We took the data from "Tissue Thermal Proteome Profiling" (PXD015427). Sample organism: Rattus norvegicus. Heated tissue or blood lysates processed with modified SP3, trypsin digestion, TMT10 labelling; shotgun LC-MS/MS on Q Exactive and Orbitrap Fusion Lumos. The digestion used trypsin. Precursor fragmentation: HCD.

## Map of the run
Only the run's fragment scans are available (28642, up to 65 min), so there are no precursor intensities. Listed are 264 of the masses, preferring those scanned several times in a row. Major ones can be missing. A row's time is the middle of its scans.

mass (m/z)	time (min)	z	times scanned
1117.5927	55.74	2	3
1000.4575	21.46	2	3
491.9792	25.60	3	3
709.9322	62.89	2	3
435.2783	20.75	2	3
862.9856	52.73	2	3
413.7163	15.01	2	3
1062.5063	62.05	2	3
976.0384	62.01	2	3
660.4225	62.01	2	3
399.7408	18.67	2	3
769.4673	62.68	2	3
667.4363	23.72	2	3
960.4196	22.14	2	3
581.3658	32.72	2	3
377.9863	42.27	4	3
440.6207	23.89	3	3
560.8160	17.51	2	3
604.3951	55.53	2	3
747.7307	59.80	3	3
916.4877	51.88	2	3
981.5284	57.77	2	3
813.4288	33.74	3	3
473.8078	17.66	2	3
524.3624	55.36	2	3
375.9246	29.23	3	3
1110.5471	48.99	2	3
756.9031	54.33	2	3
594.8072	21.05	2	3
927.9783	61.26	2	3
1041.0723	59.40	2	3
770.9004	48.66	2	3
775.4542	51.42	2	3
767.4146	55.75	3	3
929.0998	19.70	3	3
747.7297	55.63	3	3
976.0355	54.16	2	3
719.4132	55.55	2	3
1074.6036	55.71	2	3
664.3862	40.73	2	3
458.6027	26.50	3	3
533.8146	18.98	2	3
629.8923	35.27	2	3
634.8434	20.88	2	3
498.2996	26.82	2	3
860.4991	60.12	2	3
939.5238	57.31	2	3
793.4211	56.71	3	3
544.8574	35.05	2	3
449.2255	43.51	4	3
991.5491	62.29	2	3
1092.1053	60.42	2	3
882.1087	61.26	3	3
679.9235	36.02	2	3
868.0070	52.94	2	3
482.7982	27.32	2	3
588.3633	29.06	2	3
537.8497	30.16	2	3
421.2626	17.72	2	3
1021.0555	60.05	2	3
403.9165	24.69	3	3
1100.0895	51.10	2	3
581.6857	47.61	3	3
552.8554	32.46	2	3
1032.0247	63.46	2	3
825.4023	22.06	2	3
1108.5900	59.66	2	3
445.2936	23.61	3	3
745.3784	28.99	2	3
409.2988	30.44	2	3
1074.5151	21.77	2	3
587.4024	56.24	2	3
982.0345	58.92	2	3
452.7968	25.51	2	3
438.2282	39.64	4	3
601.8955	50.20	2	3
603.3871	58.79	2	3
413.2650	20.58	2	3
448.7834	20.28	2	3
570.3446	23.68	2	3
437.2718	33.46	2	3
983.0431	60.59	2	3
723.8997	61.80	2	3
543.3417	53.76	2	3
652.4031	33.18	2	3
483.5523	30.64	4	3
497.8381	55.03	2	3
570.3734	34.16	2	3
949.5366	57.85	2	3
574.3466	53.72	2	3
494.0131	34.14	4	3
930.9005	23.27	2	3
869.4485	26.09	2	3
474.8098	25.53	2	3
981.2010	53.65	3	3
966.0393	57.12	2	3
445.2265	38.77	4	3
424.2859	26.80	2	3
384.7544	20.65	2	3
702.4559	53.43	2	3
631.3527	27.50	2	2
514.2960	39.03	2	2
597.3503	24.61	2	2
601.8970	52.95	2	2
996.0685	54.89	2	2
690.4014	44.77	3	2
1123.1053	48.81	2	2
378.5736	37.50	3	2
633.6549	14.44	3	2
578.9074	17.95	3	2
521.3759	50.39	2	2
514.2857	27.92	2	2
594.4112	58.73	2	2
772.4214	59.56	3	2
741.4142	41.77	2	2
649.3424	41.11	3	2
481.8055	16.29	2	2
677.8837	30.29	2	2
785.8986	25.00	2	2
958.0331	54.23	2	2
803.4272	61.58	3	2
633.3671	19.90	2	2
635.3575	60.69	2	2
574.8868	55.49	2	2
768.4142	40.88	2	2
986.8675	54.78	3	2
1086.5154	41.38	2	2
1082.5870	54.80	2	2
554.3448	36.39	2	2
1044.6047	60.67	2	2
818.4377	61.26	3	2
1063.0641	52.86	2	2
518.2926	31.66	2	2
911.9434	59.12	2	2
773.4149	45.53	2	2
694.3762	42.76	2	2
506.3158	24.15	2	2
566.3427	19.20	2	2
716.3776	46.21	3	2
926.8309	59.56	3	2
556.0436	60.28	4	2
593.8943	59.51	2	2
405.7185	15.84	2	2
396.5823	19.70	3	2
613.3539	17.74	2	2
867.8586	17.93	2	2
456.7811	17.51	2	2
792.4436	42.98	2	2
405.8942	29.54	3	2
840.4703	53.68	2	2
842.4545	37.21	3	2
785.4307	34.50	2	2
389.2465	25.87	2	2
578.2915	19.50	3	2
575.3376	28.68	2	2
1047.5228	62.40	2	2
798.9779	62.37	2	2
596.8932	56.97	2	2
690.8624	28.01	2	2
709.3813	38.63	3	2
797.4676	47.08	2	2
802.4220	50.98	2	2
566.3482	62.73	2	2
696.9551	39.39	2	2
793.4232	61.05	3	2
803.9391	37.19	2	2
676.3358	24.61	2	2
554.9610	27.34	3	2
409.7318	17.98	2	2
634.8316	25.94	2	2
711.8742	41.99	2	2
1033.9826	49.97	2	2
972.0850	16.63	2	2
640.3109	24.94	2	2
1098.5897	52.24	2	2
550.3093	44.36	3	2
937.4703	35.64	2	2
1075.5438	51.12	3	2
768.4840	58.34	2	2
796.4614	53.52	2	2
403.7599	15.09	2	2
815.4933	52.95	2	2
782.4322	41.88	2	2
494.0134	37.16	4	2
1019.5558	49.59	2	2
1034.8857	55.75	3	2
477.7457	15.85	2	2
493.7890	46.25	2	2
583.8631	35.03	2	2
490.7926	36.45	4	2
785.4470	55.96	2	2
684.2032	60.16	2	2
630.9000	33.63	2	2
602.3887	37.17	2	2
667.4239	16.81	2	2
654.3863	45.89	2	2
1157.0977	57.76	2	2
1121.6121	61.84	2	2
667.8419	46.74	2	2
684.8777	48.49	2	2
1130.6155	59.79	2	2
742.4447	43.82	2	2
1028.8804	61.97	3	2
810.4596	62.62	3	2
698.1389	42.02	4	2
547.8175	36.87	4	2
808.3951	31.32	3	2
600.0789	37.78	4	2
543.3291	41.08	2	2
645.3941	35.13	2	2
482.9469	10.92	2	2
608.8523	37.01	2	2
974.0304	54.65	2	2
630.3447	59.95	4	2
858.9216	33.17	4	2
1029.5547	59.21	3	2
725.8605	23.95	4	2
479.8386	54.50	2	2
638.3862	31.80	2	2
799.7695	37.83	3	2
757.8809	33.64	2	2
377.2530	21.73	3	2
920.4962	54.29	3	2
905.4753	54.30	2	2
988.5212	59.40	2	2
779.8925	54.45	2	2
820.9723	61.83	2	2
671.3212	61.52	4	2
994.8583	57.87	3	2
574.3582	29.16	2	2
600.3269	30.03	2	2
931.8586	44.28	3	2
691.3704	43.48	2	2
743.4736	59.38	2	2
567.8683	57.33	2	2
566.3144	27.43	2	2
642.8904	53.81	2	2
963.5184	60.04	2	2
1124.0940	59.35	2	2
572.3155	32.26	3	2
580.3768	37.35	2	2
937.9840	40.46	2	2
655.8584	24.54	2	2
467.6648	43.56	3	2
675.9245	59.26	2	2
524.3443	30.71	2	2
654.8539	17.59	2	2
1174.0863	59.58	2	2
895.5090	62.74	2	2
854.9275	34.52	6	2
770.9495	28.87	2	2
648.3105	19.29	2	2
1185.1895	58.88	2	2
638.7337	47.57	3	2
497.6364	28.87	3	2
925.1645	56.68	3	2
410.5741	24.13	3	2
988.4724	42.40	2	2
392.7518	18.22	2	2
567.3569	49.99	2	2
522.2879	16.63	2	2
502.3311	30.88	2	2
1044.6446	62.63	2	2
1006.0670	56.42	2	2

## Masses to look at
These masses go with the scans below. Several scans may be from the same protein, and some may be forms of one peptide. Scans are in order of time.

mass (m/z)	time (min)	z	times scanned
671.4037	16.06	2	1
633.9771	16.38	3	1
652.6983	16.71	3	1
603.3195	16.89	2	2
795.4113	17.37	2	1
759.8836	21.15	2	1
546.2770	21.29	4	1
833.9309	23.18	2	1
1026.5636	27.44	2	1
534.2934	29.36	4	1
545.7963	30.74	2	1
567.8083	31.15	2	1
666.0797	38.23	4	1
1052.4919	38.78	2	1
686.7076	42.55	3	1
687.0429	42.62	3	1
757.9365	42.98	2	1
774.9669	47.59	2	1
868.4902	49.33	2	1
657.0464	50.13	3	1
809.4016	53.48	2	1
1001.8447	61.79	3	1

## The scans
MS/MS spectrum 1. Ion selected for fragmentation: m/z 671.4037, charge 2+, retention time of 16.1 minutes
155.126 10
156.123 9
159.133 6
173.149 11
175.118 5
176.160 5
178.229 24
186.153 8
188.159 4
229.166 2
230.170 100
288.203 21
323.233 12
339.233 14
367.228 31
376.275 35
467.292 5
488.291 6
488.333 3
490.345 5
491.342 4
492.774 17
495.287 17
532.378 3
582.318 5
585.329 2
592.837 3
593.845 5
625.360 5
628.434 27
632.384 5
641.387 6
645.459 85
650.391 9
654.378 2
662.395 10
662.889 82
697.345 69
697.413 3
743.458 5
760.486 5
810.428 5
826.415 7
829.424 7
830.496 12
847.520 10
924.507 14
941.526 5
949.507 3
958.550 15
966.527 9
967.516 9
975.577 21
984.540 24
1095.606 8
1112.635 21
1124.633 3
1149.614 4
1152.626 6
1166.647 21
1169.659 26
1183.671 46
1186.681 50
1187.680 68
Best hit: [TMT6plex]-HQSDLRK[TMT6plex]
Reliability: 0.99
Close rivals: n/a
From: CD34 antigen (Predicted) (Cd34, A0A0G2K983)
Assignments: 230.17: tag ion | 645.46: y3 | 662.89: prec-NH3++ | 697.35: b4 | 376.28: y1 | 367.23: b1 | 628.43: y3-NH3 | 975.58: y6 | 495.29: b2 | 958.55: y6-NH3 | 339.23: a1 | 830.50: y5-NH3 | 662.40: prec-H2O++ | 847.52: y5 | 966.53: b6 | 488.29: y6++ | 467.29: a2 | 582.32: b3 | 743.46: y4-NH3 | 810.43: b5 | 760.49: y4 | 532.38: y2 | 949.51: b6-NH3

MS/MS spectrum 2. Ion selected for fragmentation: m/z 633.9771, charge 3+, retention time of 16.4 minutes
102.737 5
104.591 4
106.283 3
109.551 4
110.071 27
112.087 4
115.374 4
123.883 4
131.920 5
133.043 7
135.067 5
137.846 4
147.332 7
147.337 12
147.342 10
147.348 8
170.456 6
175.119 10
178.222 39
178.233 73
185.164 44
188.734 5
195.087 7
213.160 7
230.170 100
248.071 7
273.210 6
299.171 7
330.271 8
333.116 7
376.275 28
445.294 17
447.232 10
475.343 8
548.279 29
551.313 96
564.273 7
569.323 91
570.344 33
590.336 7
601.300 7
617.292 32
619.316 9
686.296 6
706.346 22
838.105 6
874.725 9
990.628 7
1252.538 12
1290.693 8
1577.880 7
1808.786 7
Best hit: not identified

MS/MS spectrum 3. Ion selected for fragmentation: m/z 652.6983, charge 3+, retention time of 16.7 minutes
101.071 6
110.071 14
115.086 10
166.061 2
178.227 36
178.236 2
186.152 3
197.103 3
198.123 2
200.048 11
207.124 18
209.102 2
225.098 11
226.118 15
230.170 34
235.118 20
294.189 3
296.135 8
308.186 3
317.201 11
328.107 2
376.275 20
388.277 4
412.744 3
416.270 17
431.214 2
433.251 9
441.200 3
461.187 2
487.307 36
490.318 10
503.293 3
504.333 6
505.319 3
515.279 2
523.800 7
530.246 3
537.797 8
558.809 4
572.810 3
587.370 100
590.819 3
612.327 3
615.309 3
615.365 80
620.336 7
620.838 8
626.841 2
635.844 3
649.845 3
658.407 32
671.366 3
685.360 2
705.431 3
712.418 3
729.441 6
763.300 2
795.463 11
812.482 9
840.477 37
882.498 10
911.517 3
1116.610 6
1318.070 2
Best hit: [TMT6plex]-SVAQPQPHSHAPNK[TMT6plex]
Reliability: 0.99
Close rivals: n/a
From: IQ motif containing N (Iqcn, A0ABK0M051)
Assignments: 587.37: y3 | 615.37: b4 | 840.48: b6 | 487.31: b3 | 230.17: tag ion | 658.41: y4 | 235.12: internal PH | 376.28: y1 | 207.12: internal PH-CO | 416.27: b2 | 226.12: internal QP | 110.07: immonium H | 317.20: b1 | 795.46: y5 | 225.10: internal HS | 490.32: y2 | 882.50: y6 | 812.48: a6 | 296.14: internal SHA | 537.80: b8++ | 101.07: immonium Q | 1116.61: y8 | 388.28: a2 | 558.81: y8++ | 530.25: internal PHSHA | 671.37: y10++ | 649.85: b10++ | 712.42: b5 | 294.19: y3++ | 197.10: internal HS-CO | 685.36: b11++ | 209.10: internal HA | 198.12: internal QP-CO

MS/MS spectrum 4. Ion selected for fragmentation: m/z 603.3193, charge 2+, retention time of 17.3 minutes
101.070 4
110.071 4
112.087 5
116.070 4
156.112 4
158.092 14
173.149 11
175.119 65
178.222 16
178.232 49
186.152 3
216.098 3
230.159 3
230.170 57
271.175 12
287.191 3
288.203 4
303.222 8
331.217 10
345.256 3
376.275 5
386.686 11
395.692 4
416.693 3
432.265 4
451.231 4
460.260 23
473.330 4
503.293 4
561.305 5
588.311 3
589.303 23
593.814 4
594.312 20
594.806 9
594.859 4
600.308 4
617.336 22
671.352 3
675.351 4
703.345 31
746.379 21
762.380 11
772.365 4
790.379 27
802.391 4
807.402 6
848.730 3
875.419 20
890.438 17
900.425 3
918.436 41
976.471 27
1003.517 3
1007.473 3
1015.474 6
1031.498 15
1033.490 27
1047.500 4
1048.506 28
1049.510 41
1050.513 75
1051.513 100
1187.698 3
Best hit: [TMT6plex]-TEENSQLR
Reliability: 0.99
Close rivals: n/a
From: von Willebrand factor A domain-containing protein 5A (Vwa5a, Q75WE7)
Assignments: 175.12: y1 | 230.17: tag ion | 918.44: b6 | 703.35: b4 | 790.38: b5 | 460.26: b2 | 589.30: b3 | 617.34: y5 | 746.38: y6 | 594.31: prec-H2O++ | 875.42: y7 | 890.44: a6 | 158.09: y1-NH3 | 271.18: y2-NH3 | 762.38: a5 | 331.22: b1 | 594.81: prec-NH3++ | 303.22: a1 | 561.31: a3 | 112.09: immonium R-NH3 | 772.37: b5-H2O | 675.35: a4 | 288.20: y2 | 101.07: immonium Q | 600.31: y5-NH3 | 503.29: y4 | 432.27: a2 | 900.43: b6-H2O

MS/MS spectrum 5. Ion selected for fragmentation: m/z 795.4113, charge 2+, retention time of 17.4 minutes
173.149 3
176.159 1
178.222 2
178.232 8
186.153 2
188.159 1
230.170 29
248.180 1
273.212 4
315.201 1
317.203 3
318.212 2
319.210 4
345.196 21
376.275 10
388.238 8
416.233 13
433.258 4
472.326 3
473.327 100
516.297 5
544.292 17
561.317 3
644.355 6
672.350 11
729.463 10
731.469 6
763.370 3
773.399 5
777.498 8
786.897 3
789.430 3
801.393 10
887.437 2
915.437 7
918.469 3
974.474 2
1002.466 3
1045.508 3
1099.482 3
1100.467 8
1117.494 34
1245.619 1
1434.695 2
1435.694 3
Best hit: [TMT6plex]-DAQQENSDPK[TMT6plex]
Reliability: 0.99
Close rivals: n/a
From: Biorientation of chromosomes in cell division 1-like 1 (Bod1l1, M0RC54)
Assignments: 473.33: y2 | 1117.49: b8 | 230.17: tag ion | 345.20: b1 | 544.29: b3 | 416.23: b2 | 672.35: b4 | 801.39: b5 | 376.28: y1 | 1100.47: b8-NH3 | 388.24: a2 | 915.44: b6 | 644.36: a4 | 516.30: a3 | 773.40: a5 | 789.43: y5 | 317.20: a1 | 1099.48: b8-H2O | 786.90: prec-NH3++ | 1002.47: b7 | 918.47: y6 | 974.47: a7 | 887.44: a6 | 1245.62: y9

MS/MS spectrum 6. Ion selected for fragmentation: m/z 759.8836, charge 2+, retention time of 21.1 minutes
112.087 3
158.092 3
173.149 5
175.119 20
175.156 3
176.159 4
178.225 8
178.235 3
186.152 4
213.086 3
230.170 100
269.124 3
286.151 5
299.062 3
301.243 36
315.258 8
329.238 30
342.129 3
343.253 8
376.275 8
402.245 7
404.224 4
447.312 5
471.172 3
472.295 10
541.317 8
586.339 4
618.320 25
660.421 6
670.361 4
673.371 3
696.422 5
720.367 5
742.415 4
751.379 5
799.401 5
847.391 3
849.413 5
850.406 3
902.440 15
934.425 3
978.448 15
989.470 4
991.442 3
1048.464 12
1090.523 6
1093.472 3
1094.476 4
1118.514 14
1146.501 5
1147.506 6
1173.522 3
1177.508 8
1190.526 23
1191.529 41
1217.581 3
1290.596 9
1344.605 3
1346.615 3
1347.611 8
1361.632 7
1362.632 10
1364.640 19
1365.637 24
Best hit: [TMT6plex]-VPDEENTTGTAR
Reliability: 0.99
Close rivals: n/a
From: Sialophorin like 2 (Spnl2, Q4KM82)
Assignments: 230.17: tag ion | 301.24: a1 | 329.24: b1 | 1190.53: y11 | 175.12: y1 | 978.45: y9 | 541.32: b3 | 799.40: b5 | 720.37: y7 | 1094.48: y10 M+1 | 404.22: y4 | 670.36: b4 | 1093.47: y10 | 471.17: internal PDEE | 112.09: immonium R-NH3 | 342.13: internal PDE | 158.09: y1-NH3

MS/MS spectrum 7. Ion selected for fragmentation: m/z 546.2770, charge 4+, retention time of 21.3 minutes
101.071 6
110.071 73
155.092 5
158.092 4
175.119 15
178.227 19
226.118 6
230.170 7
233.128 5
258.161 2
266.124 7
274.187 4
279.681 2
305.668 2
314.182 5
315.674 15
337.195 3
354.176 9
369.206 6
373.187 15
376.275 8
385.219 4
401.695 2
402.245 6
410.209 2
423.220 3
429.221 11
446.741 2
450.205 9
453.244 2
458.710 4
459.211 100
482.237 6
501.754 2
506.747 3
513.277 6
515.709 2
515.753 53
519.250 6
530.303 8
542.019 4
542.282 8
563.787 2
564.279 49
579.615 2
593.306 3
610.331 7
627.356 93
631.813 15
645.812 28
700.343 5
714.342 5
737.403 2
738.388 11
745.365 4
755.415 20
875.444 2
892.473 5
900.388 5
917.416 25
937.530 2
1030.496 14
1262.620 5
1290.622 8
Best hit: [TMT6plex]-REDDGDIPYHQPQQVR
Reliability: 0.99
Close rivals: n/a
From: IQ motif containing N (Iqcn, A0ABK0M051)
Assignments: 459.21: b6++ | 627.36: y5 | 110.07: immonium H | 515.75: b7++ | 564.28: b8++ | 645.81: b9++ | 917.42: b6 | 755.42: y6 | 175.12: y1 | 373.19: b4++ | 315.67: b3++ | 1030.50: b7 | 738.39: y6-NH3 | 354.18: internal QPQ | 450.21: b6-H2O++ | 530.30: y4 | 1290.62: b9 | 266.12: internal HQ | 610.33: y5-NH3 | 230.17: tag ion | 101.07: immonium Q | 226.12: internal QP | 513.28: y4-NH3 | 482.24: internal QPQQ | 519.25: b11+++ | 402.25: y3 | 892.47: y7 | 900.39: b6-NH3 | 1262.62: a9 | 314.18: y5++ | 714.34: b10++ | 745.37: b4 | 542.02: prec-NH3++++ | 274.19: y2 | 158.09: y1-NH3 | 385.22: y3-NH3 | 506.75: b7-H2O++ | 305.67: y5-NH3++ | 453.24: internal PQQV | 258.16: b2++ | 446.74: y7++ | 401.70: b5++ | 875.44: y7-NH3

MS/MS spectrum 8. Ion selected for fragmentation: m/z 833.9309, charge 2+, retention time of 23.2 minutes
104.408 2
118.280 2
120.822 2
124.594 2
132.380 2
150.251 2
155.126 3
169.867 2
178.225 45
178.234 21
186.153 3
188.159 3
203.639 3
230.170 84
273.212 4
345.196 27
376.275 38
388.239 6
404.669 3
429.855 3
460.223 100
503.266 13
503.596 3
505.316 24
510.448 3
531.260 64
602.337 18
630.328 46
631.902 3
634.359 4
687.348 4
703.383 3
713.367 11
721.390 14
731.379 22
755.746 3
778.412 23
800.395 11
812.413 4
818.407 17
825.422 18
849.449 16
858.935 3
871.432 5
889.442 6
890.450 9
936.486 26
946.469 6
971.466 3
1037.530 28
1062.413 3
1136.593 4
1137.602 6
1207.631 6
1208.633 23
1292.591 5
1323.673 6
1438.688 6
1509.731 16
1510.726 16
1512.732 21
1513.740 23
Best hit: [TMT6plex]-DDAVTSAGSEEK[TMT6plex]
Reliability: 0.99
Close rivals: n/a
From: Biorientation of chromosomes in cell division 1-like 1 (Bod1l1, M0RC54)
Assignments: 460.22: b2 | 230.17: tag ion | 531.26: b3 | 630.33: b4 | 376.28: y1 | 1037.53: y8 | 345.20: b1 | 936.49: y7 | 505.32: y2 | 778.41: y5 | 731.38: b5 | 602.34: a4 | 825.42: prec-NH3++ | 818.41: b6 | 849.45: y6 | 721.39: y4 | 503.27: a3 | 713.37: b5-H2O | 800.40: b6-H2O | 1207.63: y10 | 889.44: b7 | 946.47: b8 | 871.43: b7-H2O | 1136.59: y9 | 634.36: y3 | 703.38: y4-H2O

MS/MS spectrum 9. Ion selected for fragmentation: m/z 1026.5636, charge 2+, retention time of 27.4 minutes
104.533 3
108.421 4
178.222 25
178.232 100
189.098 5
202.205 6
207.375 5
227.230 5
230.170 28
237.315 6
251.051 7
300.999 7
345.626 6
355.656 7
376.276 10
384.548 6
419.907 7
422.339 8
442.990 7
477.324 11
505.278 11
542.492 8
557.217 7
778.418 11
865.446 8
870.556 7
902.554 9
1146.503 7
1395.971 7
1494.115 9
Best hit: [TMT6plex]-TSSVSSSPSTPTQVTK[TMT6plex]
Reliability: 0.90
Close rivals: n/a
From: Protein kinase AMP-activated non-catalytic subunit gamma 2 (Prkag2, A0A140UHX4)
Assignments: 230.17: tag ion | 505.28: b3 | 477.32: y2 | 778.42: b6 | 376.28: y1 | 902.55: y6 | 865.45: b7

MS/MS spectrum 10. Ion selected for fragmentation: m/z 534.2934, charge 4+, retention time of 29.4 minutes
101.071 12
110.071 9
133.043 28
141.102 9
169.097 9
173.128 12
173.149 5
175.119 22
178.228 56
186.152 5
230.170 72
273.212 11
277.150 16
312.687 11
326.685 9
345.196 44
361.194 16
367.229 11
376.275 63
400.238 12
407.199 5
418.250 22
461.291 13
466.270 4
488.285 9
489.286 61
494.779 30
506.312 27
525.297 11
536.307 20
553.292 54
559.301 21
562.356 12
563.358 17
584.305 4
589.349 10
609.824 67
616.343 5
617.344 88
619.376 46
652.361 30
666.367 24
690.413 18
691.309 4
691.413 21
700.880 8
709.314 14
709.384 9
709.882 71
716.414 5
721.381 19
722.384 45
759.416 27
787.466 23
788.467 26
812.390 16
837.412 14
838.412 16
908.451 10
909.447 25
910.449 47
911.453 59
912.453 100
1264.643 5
Best hit: [TMT6plex]-TSAQVSLTEGHK[TMT6plex]FDR
Reliability: 0.90
Close rivals: n/a
From: von Willebrand factor A domain-containing protein 5A (Vwa5a, Q75WE7)
Assignments: 617.34: b4 | 230.17: tag ion | 709.88: y10++ | 609.82: y8++ | 489.29: b3 | 494.78: y6++ | 759.42: y11++ | 666.37: y9++ | 175.12: y1 | 418.25: b2 | 559.30: y7++ | 461.29: a3 | 101.07: immonium Q | 400.24: b2-H2O | 589.35: a4 | 110.07: immonium H | 700.88: y10-H2O++ | 716.41: b5 | 466.27: y5++

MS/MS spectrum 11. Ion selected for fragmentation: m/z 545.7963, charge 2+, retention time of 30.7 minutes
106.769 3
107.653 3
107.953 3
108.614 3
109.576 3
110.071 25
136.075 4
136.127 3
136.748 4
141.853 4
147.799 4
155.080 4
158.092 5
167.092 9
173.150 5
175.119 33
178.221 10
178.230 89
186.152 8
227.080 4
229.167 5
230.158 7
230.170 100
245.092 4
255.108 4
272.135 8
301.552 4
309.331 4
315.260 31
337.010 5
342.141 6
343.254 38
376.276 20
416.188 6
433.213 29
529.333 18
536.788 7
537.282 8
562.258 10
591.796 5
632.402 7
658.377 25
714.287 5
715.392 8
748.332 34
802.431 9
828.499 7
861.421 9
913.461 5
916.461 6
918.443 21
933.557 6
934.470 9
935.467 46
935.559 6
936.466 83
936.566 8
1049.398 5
Best hit: [TMT6plex]-IWEGSNR
Reliability: 0.99
Close rivals: n/a
From: Protein kinase C delta type (Prkcd, P09215)
Assignments: 230.17: tag ion | 343.25: b1 | 748.33: y6 | 175.12: y1 | 315.26: a1 | 433.21: y4 | 658.38: b3 | 529.33: b2 | 562.26: y5 | 802.43: b5 | 715.39: b4 | 272.14: y2-NH3 | 537.28: prec-NH3++ | 536.79: prec-H2O++ | 916.46: b6 | 416.19: y4-NH3 | 158.09: y1-NH3

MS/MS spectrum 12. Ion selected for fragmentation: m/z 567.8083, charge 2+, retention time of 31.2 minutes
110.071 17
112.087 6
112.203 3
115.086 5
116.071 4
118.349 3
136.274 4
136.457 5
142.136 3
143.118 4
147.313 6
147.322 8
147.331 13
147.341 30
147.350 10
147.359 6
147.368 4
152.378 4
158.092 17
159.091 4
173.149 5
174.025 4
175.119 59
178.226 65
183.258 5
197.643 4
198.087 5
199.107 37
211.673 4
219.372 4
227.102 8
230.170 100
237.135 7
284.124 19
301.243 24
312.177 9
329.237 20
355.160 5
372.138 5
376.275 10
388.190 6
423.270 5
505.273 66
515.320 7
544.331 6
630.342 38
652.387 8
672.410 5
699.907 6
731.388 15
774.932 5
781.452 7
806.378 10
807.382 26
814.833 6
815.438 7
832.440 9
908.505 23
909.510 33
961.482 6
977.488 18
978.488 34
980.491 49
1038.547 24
Best hit: [TMT6plex]-VWDTTAGR
Reliability: 0.98
Close rivals: n/a
From: Notchless protein homolog 1 (Nle1, B2GV82)
Assignments: 230.17: tag ion | 505.27: y5 | 175.12: y1 | 630.34: b3 | 301.24: a1 | 329.24: b1 | 158.09: y1-NH3 | 731.39: b4 | 806.38: y7 | 832.44: b5 | 515.32: b2 | 112.09: immonium R-NH3 | 159.09: immonium W

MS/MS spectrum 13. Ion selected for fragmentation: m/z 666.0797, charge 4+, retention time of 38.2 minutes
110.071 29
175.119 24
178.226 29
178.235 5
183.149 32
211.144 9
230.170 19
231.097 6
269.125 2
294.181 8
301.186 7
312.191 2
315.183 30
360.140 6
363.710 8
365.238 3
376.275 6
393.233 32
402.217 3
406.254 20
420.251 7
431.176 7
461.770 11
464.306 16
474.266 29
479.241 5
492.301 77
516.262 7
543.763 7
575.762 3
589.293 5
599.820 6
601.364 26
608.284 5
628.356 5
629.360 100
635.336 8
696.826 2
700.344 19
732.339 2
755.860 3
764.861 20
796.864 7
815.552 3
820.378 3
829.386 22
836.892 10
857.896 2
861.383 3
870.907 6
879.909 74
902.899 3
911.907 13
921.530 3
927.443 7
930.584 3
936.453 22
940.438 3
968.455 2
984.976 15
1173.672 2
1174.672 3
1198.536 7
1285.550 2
Best hit: [TMT6plex]-YVHPLTEEAIEEM[Oxidation]ERDGLER
Reliability: 0.99
Close rivals: n/a
From: Ferrochelatase (Fech, A0A8I6GEM4)
Assignments: 629.36: b3 | 492.30: b2 | 879.91: y15-CH4SO++ | 393.23: b1 | 183.15: internal PL-CO | 315.18: b3++ | 110.07: immonium H | 474.27: y4 | 601.36: a3 | 175.12: y1 | 936.45: y16-CH4SO++ | 829.39: y14-CH4SO++ | 764.86: y13-CH4SO++ | 230.17: tag ion | 700.34: y12-CH4SO++ | 464.31: a2 | 911.91: y15++ | 461.77: b6-H2O++ | 211.14: internal PL | 294.18: internal PLT-H2O | 635.34: b9++ | 363.71: b4++ | 796.86: y13++ | 420.25: b5++ | 543.76: y9-CH4SO++ | 431.18: internal TEEA | 599.82: b8++ | 231.10: internal TE | 360.14: internal TEE | 589.29: y5 | 902.90: y15-H2O++ | 861.38: y14++ | 575.76: y9++ | 365.24: a1 | 732.34: y12++ | 968.46: y16++ | 696.83: y11++ | 312.19: internal PLT

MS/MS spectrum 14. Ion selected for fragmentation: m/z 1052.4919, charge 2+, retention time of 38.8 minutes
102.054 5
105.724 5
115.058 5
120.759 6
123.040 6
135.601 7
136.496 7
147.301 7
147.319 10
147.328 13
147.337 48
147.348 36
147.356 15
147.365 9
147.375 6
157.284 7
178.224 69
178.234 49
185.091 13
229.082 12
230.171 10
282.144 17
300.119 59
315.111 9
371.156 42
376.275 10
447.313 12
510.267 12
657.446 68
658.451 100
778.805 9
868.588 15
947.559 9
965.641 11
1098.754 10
Best hit: [Acetyl]-GEAAVAEGPC[Carbamidomethyl]PLREDSFTR
Reliability: 0.60
Close rivals: something else 0.40
From: Kaptin (Actin binding protein) (Predicted), isoform CRA_a (Kptn, B2RYG4), if the peptide is right
Assignments: 300.12: b3 | 371.16: b4 | 510.27: y4 | 229.08: b2 | 102.05: immonium E

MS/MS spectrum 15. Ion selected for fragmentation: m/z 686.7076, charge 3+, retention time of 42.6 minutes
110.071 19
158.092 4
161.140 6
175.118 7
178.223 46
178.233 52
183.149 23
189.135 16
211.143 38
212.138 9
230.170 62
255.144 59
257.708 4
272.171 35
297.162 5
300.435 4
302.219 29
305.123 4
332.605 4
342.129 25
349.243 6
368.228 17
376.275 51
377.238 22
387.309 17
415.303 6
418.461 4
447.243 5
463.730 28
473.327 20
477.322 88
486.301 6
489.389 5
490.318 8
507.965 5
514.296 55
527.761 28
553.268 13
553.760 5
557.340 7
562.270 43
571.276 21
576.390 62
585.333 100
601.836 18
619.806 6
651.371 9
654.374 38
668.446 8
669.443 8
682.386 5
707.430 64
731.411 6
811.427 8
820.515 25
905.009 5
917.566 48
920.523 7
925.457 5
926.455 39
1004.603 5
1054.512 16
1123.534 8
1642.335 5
Best hit: [TMT6plex]-FHAPEDQSPLMVTK[TMT6plex]
Reliability: 0.99
Close rivals: n/a
From: IQ motif containing N (Iqcn, A0ABK0M051)
Assignments: 585.33: b3 | 477.32: y2 | 707.43: y4 | 230.17: tag ion | 576.39: y3 | 514.30: b2 | 376.28: y1 | 917.57: y6 | 562.27: b8-H2O++ | 926.46: b6 | 211.14: internal PL | 463.73: b6++ | 527.76: b7++ | 820.52: y5 | 342.13: internal PED | 183.15: internal PL-CO | 377.24: b1 | 571.28: b8++ | 110.07: immonium H | 1054.51: b7 | 1123.53: b8-H2O | 811.43: b5 | 557.34: a3 | 486.30: a2 | 349.24: a1 | 619.81: b9++ | 1004.60: y7 | 682.39: b4

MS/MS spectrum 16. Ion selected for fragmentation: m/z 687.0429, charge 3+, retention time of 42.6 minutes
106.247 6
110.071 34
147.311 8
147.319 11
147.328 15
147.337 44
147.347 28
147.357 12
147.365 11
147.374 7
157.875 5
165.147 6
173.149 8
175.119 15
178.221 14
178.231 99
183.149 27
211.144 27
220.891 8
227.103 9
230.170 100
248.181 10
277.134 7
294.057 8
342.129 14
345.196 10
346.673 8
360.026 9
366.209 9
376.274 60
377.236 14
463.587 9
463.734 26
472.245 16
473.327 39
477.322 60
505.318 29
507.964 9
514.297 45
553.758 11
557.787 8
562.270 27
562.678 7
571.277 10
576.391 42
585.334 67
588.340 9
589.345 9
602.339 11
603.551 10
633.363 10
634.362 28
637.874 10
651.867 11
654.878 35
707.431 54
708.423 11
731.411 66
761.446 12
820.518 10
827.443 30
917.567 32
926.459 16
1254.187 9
Best hit: [TMT6plex]-FHAPEDQSPLMVTK[TMT6plex] picked at isotope +1
Reliability: 0.99
Close rivals: n/a
From: IQ motif containing N (Iqcn, A0ABK0M051)
Assignments: 230.17: tag ion | 585.33: b3 | 477.32: y2 | 376.27: y1 | 707.43: y4 | 514.30: b2 | 576.39: y3 | 110.07: immonium H | 917.57: y6 | 562.27: b8-H2O++ | 463.73: b6++ | 926.46: b6 | 342.13: internal PED | 377.24: b1 | 571.28: b8++ | 820.52: y5

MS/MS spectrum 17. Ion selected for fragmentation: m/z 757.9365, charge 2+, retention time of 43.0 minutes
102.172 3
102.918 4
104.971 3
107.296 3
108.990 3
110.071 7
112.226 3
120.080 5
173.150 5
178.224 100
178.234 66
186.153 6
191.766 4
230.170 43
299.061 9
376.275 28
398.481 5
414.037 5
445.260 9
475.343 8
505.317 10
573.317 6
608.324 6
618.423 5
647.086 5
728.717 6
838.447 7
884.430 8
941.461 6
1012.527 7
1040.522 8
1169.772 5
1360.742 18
Best hit: [TMT6plex]-SQYFEGVVK[TMT6plex]
Reliability: 0.99
Close rivals: n/a
From: Protein kinase AMP-activated non-catalytic subunit gamma 2 (Prkag2, A0A140UHX4)
Assignments: 230.17: tag ion | 376.28: y1 | 445.26: b2 | 884.43: b5 | 475.34: y2 | 1040.52: b7 | 1012.53: a7 | 608.32: b3 | 941.46: b6 | 120.08: immonium F

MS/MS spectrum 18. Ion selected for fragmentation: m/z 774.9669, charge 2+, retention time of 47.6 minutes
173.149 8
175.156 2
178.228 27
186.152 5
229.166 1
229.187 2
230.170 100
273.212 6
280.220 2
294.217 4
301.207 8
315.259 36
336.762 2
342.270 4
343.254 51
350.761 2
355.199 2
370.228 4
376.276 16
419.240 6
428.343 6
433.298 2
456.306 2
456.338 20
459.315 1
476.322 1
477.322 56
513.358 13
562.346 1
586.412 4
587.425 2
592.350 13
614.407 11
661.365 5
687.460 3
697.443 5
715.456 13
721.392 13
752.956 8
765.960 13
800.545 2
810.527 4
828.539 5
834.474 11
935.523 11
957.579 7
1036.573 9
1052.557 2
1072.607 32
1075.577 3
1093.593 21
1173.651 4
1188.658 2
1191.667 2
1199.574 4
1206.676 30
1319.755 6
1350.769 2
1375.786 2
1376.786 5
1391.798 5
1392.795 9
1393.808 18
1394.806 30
Best hit: [TMT6plex]-ILGTTLEDTK[TMT6plex]
Reliability: 0.99
Close rivals: n/a
From: von Willebrand factor A domain-containing protein 5A (Vwa5a, Q75WE7)
Assignments: 230.17: tag ion | 477.32: y2 | 343.25: b1 | 315.26: a1 | 1072.61: b8 | 1206.68: y9 | 1093.59: y8 | 456.34: b2 | 376.28: y1 | 592.35: y3 | 765.96: prec-H2O++ | 513.36: b3 | 721.39: y4 | 715.46: b5 | 834.47: y5 | 935.52: y6 | 614.41: b4 | 1036.57: y7 | 957.58: b7 | 428.34: a2 | 828.54: b6 | 697.44: b5-H2O | 1173.65: b9 | 586.41: a4 | 810.53: b6-H2O | 1075.58: y8-H2O | 687.46: a5 | 1188.66: y9-H2O | 800.55: a6 | 459.32: y2-H2O

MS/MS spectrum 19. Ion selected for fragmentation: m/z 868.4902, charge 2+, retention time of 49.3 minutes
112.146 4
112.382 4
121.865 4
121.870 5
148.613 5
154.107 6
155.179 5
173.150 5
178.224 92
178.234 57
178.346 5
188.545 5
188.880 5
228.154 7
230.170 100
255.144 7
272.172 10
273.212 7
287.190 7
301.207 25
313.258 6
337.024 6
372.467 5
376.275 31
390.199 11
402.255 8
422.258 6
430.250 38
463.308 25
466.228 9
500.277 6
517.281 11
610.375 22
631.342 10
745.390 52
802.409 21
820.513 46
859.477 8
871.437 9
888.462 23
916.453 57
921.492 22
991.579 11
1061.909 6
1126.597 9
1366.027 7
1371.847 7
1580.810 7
Best hit: [TMT6plex]-AESLN[Deamidated]GNPLFSK[TMT6plex]
Reliability: 0.85
Close rivals: something else 0.15
From: Ferrochelatase (Fech, A0A8I6GEM4)
Assignments: 230.17: tag ion | 916.45: b7 | 745.39: b5 | 820.51: y5 | 430.25: b2 | 376.28: y1 | 463.31: y2 | 301.21: b1 | 888.46: a7 | 610.38: y3 | 802.41: b6 | 517.28: b3 | 991.58: y7 | 1126.60: b9 | 859.48: prec-H2O++ | 402.26: a2 | 273.21: a1

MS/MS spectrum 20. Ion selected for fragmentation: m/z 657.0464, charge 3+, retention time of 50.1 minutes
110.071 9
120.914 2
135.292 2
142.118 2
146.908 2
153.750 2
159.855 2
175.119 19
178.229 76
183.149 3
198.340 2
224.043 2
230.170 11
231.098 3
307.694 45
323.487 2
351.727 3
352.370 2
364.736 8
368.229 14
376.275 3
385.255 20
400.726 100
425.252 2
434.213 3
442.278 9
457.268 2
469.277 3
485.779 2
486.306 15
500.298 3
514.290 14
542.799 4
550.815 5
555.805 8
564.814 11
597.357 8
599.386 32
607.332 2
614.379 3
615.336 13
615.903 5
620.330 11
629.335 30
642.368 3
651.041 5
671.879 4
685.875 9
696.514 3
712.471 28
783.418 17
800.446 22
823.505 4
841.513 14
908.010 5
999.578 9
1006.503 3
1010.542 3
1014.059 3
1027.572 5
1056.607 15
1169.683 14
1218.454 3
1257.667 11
Best hit: [TMT6plex]-RLDADLGGTEILTPLR
Reliability: 0.99
Close rivals: n/a
From: von Willebrand factor A domain-containing protein 5A (Vwa5a, Q75WE7)
Assignments: 400.73: b5++ | 307.69: b3++ | 599.39: y5 | 629.34: b10++ | 712.47: y6 | 800.45: b5 | 385.26: y3 | 175.12: y1 | 783.42: b5-NH3 | 486.31: y4 | 1056.61: y10 | 1169.68: y11 | 841.51: y7 | 514.29: b8++ | 368.23: y3-NH3 | 564.81: b9++ | 1257.67: b10 | 230.17: tag ion | 620.33: b10-H2O++ | 685.88: b11++ | 999.58: y9 | 597.36: b3-NH3 | 555.81: b9-H2O++ | 1027.57: b8 | 651.04: prec-H2O+++ | 823.51: y7-H2O | 469.28: y4-NH3 | 231.10: internal TE | 1010.54: b8-NH3 | 500.30: y9++ | 614.38: b3 | 485.78: b7++ | 457.27: b6++

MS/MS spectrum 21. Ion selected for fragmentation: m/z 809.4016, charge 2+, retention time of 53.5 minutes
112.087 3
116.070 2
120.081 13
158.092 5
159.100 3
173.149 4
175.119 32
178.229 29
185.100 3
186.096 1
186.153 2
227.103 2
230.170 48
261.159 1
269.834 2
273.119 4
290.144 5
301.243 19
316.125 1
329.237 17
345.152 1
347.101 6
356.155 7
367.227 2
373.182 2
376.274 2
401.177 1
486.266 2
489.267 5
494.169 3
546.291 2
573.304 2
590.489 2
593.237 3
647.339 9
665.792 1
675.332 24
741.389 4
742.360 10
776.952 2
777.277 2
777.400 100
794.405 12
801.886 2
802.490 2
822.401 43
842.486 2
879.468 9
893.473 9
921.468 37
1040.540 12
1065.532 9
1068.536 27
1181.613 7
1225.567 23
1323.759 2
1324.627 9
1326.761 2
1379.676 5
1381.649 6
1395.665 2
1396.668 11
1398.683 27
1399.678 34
Best hit: [TMT6plex]-VC[Carbamidomethyl]GEFVFLM[Oxidation]DR
Reliability: 0.99
Close rivals: n/a
From: von Willebrand factor A domain-containing protein 5A (Vwa5a, Q75WE7)
Assignments: 777.40: prec-CH4SO++ | 230.17: tag ion | 822.40: b5 | 921.47: b6 | 175.12: y1 | 1068.54: b7 | 675.33: b4 | 1225.57: y10-CH4SO | 301.24: a1 | 329.24: b1 | 120.08: immonium F | 1040.54: a7 | 794.41: a5 | 879.47: y7-CH4SO | 893.47: a6 | 647.34: a4 | 1065.53: y9-CH4SO | 1181.61: b8 | 347.10: internal C[Carbamidomethyl]GE | 290.14: y2 | 489.27: b2 | 1379.68: b10-CH4SO | 158.09: y1-NH3 | 273.12: y2-NH3 | 494.17: internal C[Carbamidomethyl]GEF | 112.09: immonium R-NH3 | 373.18: y3-CH4SO | 546.29: b3 | 486.27: y4-CH4SO

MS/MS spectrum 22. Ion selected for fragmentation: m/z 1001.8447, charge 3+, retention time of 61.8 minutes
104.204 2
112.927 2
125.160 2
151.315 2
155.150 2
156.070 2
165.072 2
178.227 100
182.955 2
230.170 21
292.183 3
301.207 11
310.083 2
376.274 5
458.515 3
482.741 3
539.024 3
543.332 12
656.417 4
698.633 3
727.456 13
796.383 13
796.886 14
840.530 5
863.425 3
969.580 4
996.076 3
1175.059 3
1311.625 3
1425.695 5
Best hit: [TMT6plex]-ALELAIEAGAEDVREAEDEEEEK[TMT6plex]
Reliability: 0.90
Close rivals: n/a
From: Translational activator of cytochrome c oxidase 1 (Taco1, B2RYT9)
Assignments: 230.17: tag ion | 796.89: y11++ M+1 | 796.38: y11++ | 727.46: b5 | 543.33: b3 | 301.21: b1 | 840.53: b6 | 376.27: y1 | 656.42: b4 | 969.58: b7

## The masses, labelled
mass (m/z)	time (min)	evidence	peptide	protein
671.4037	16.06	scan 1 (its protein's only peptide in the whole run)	[TMT6plex]-HQSDLRK[TMT6plex]	Cd34 (rests on one peptide)
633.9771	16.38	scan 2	unknown	-
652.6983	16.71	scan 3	[TMT6plex]-SVAQPQPHSHAPNK[TMT6plex]	Iqcn
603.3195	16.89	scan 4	[TMT6plex]-TEENSQLR	Vwa5a
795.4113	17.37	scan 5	[TMT6plex]-DAQQENSDPK[TMT6plex]	Bod1l1
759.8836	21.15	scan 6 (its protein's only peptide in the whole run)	[TMT6plex]-VPDEENTTGTAR	Spnl2 (rests on one peptide)
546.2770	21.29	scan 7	[TMT6plex]-REDDGDIPYHQPQQVR	Iqcn
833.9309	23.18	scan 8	[TMT6plex]-DDAVTSAGSEEK[TMT6plex]	Bod1l1
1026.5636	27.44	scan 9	[TMT6plex]-TSSVSSSPSTPTQVTK[TMT6plex]	Prkag2
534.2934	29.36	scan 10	[TMT6plex]-TSAQVSLTEGHK[TMT6plex]FDR	Vwa5a
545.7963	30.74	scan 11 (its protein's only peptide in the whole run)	[TMT6plex]-IWEGSNR	Prkcd (rests on one peptide)
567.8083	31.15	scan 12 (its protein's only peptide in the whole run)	[TMT6plex]-VWDTTAGR	Nle1 (rests on one peptide)
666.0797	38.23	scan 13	[TMT6plex]-YVHPLTEEAIEEM[Oxidation]ERDGLER	Fech
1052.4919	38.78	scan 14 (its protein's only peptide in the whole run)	[Acetyl]-GEAAVAEGPC[Carbamidomethyl]PLREDSFTR (uncertain)	Kptn, if the peptide is right (rests on one peptide)
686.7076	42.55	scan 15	[TMT6plex]-FHAPEDQSPLMVTK[TMT6plex]	Iqcn
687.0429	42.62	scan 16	[TMT6plex]-FHAPEDQSPLMVTK[TMT6plex] picked at isotope +1	Iqcn
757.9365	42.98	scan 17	[TMT6plex]-SQYFEGVVK[TMT6plex]	Prkag2
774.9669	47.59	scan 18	[TMT6plex]-ILGTTLEDTK[TMT6plex]	Vwa5a
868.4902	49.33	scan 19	[TMT6plex]-AESLN[Deamidated]GNPLFSK[TMT6plex]	Fech
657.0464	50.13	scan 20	[TMT6plex]-RLDADLGGTEILTPLR	Vwa5a
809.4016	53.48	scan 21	[TMT6plex]-VC[Carbamidomethyl]GEFVFLM[Oxidation]DR	Vwa5a
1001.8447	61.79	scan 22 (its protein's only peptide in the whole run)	[TMT6plex]-ALELAIEAGAEDVREAEDEEEEK[TMT6plex]	Taco1 (rests on one peptide)

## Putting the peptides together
- Scans 3, 7, 15 and 16: 3 peptides of IQ motif containing N (Iqcn, A0ABK0M051). These scans cover residues 293-322 and 1020-1033 of its 3377 residues.
- Scans 4, 10, 18, 20 and 21: 5 peptides of von Willebrand factor A domain-containing protein 5A (Vwa5a, Q75WE7). These scans cover residues 212-226, 278-288, 298-305, 359-374 and 713-722 of its 822 residues.
- Scans 5 and 8: 2 peptides of Biorientation of chromosomes in cell division 1-like 1 (Bod1l1, M0RC54). These scans cover residues 304-313 and 1636-1647 of its 3039 residues.
- Scans 9 and 17: 2 peptides of Protein kinase AMP-activated non-catalytic subunit gamma 2 (Prkag2, A0A140UHX4). These scans cover residues 156-171 and 500-508 of its 567 residues.
- Scans 13 and 19: 2 peptides of Ferrochelatase (Fech, A0A8I6GEM4). These scans cover residues 195-214 and 398-409 of its 453 residues.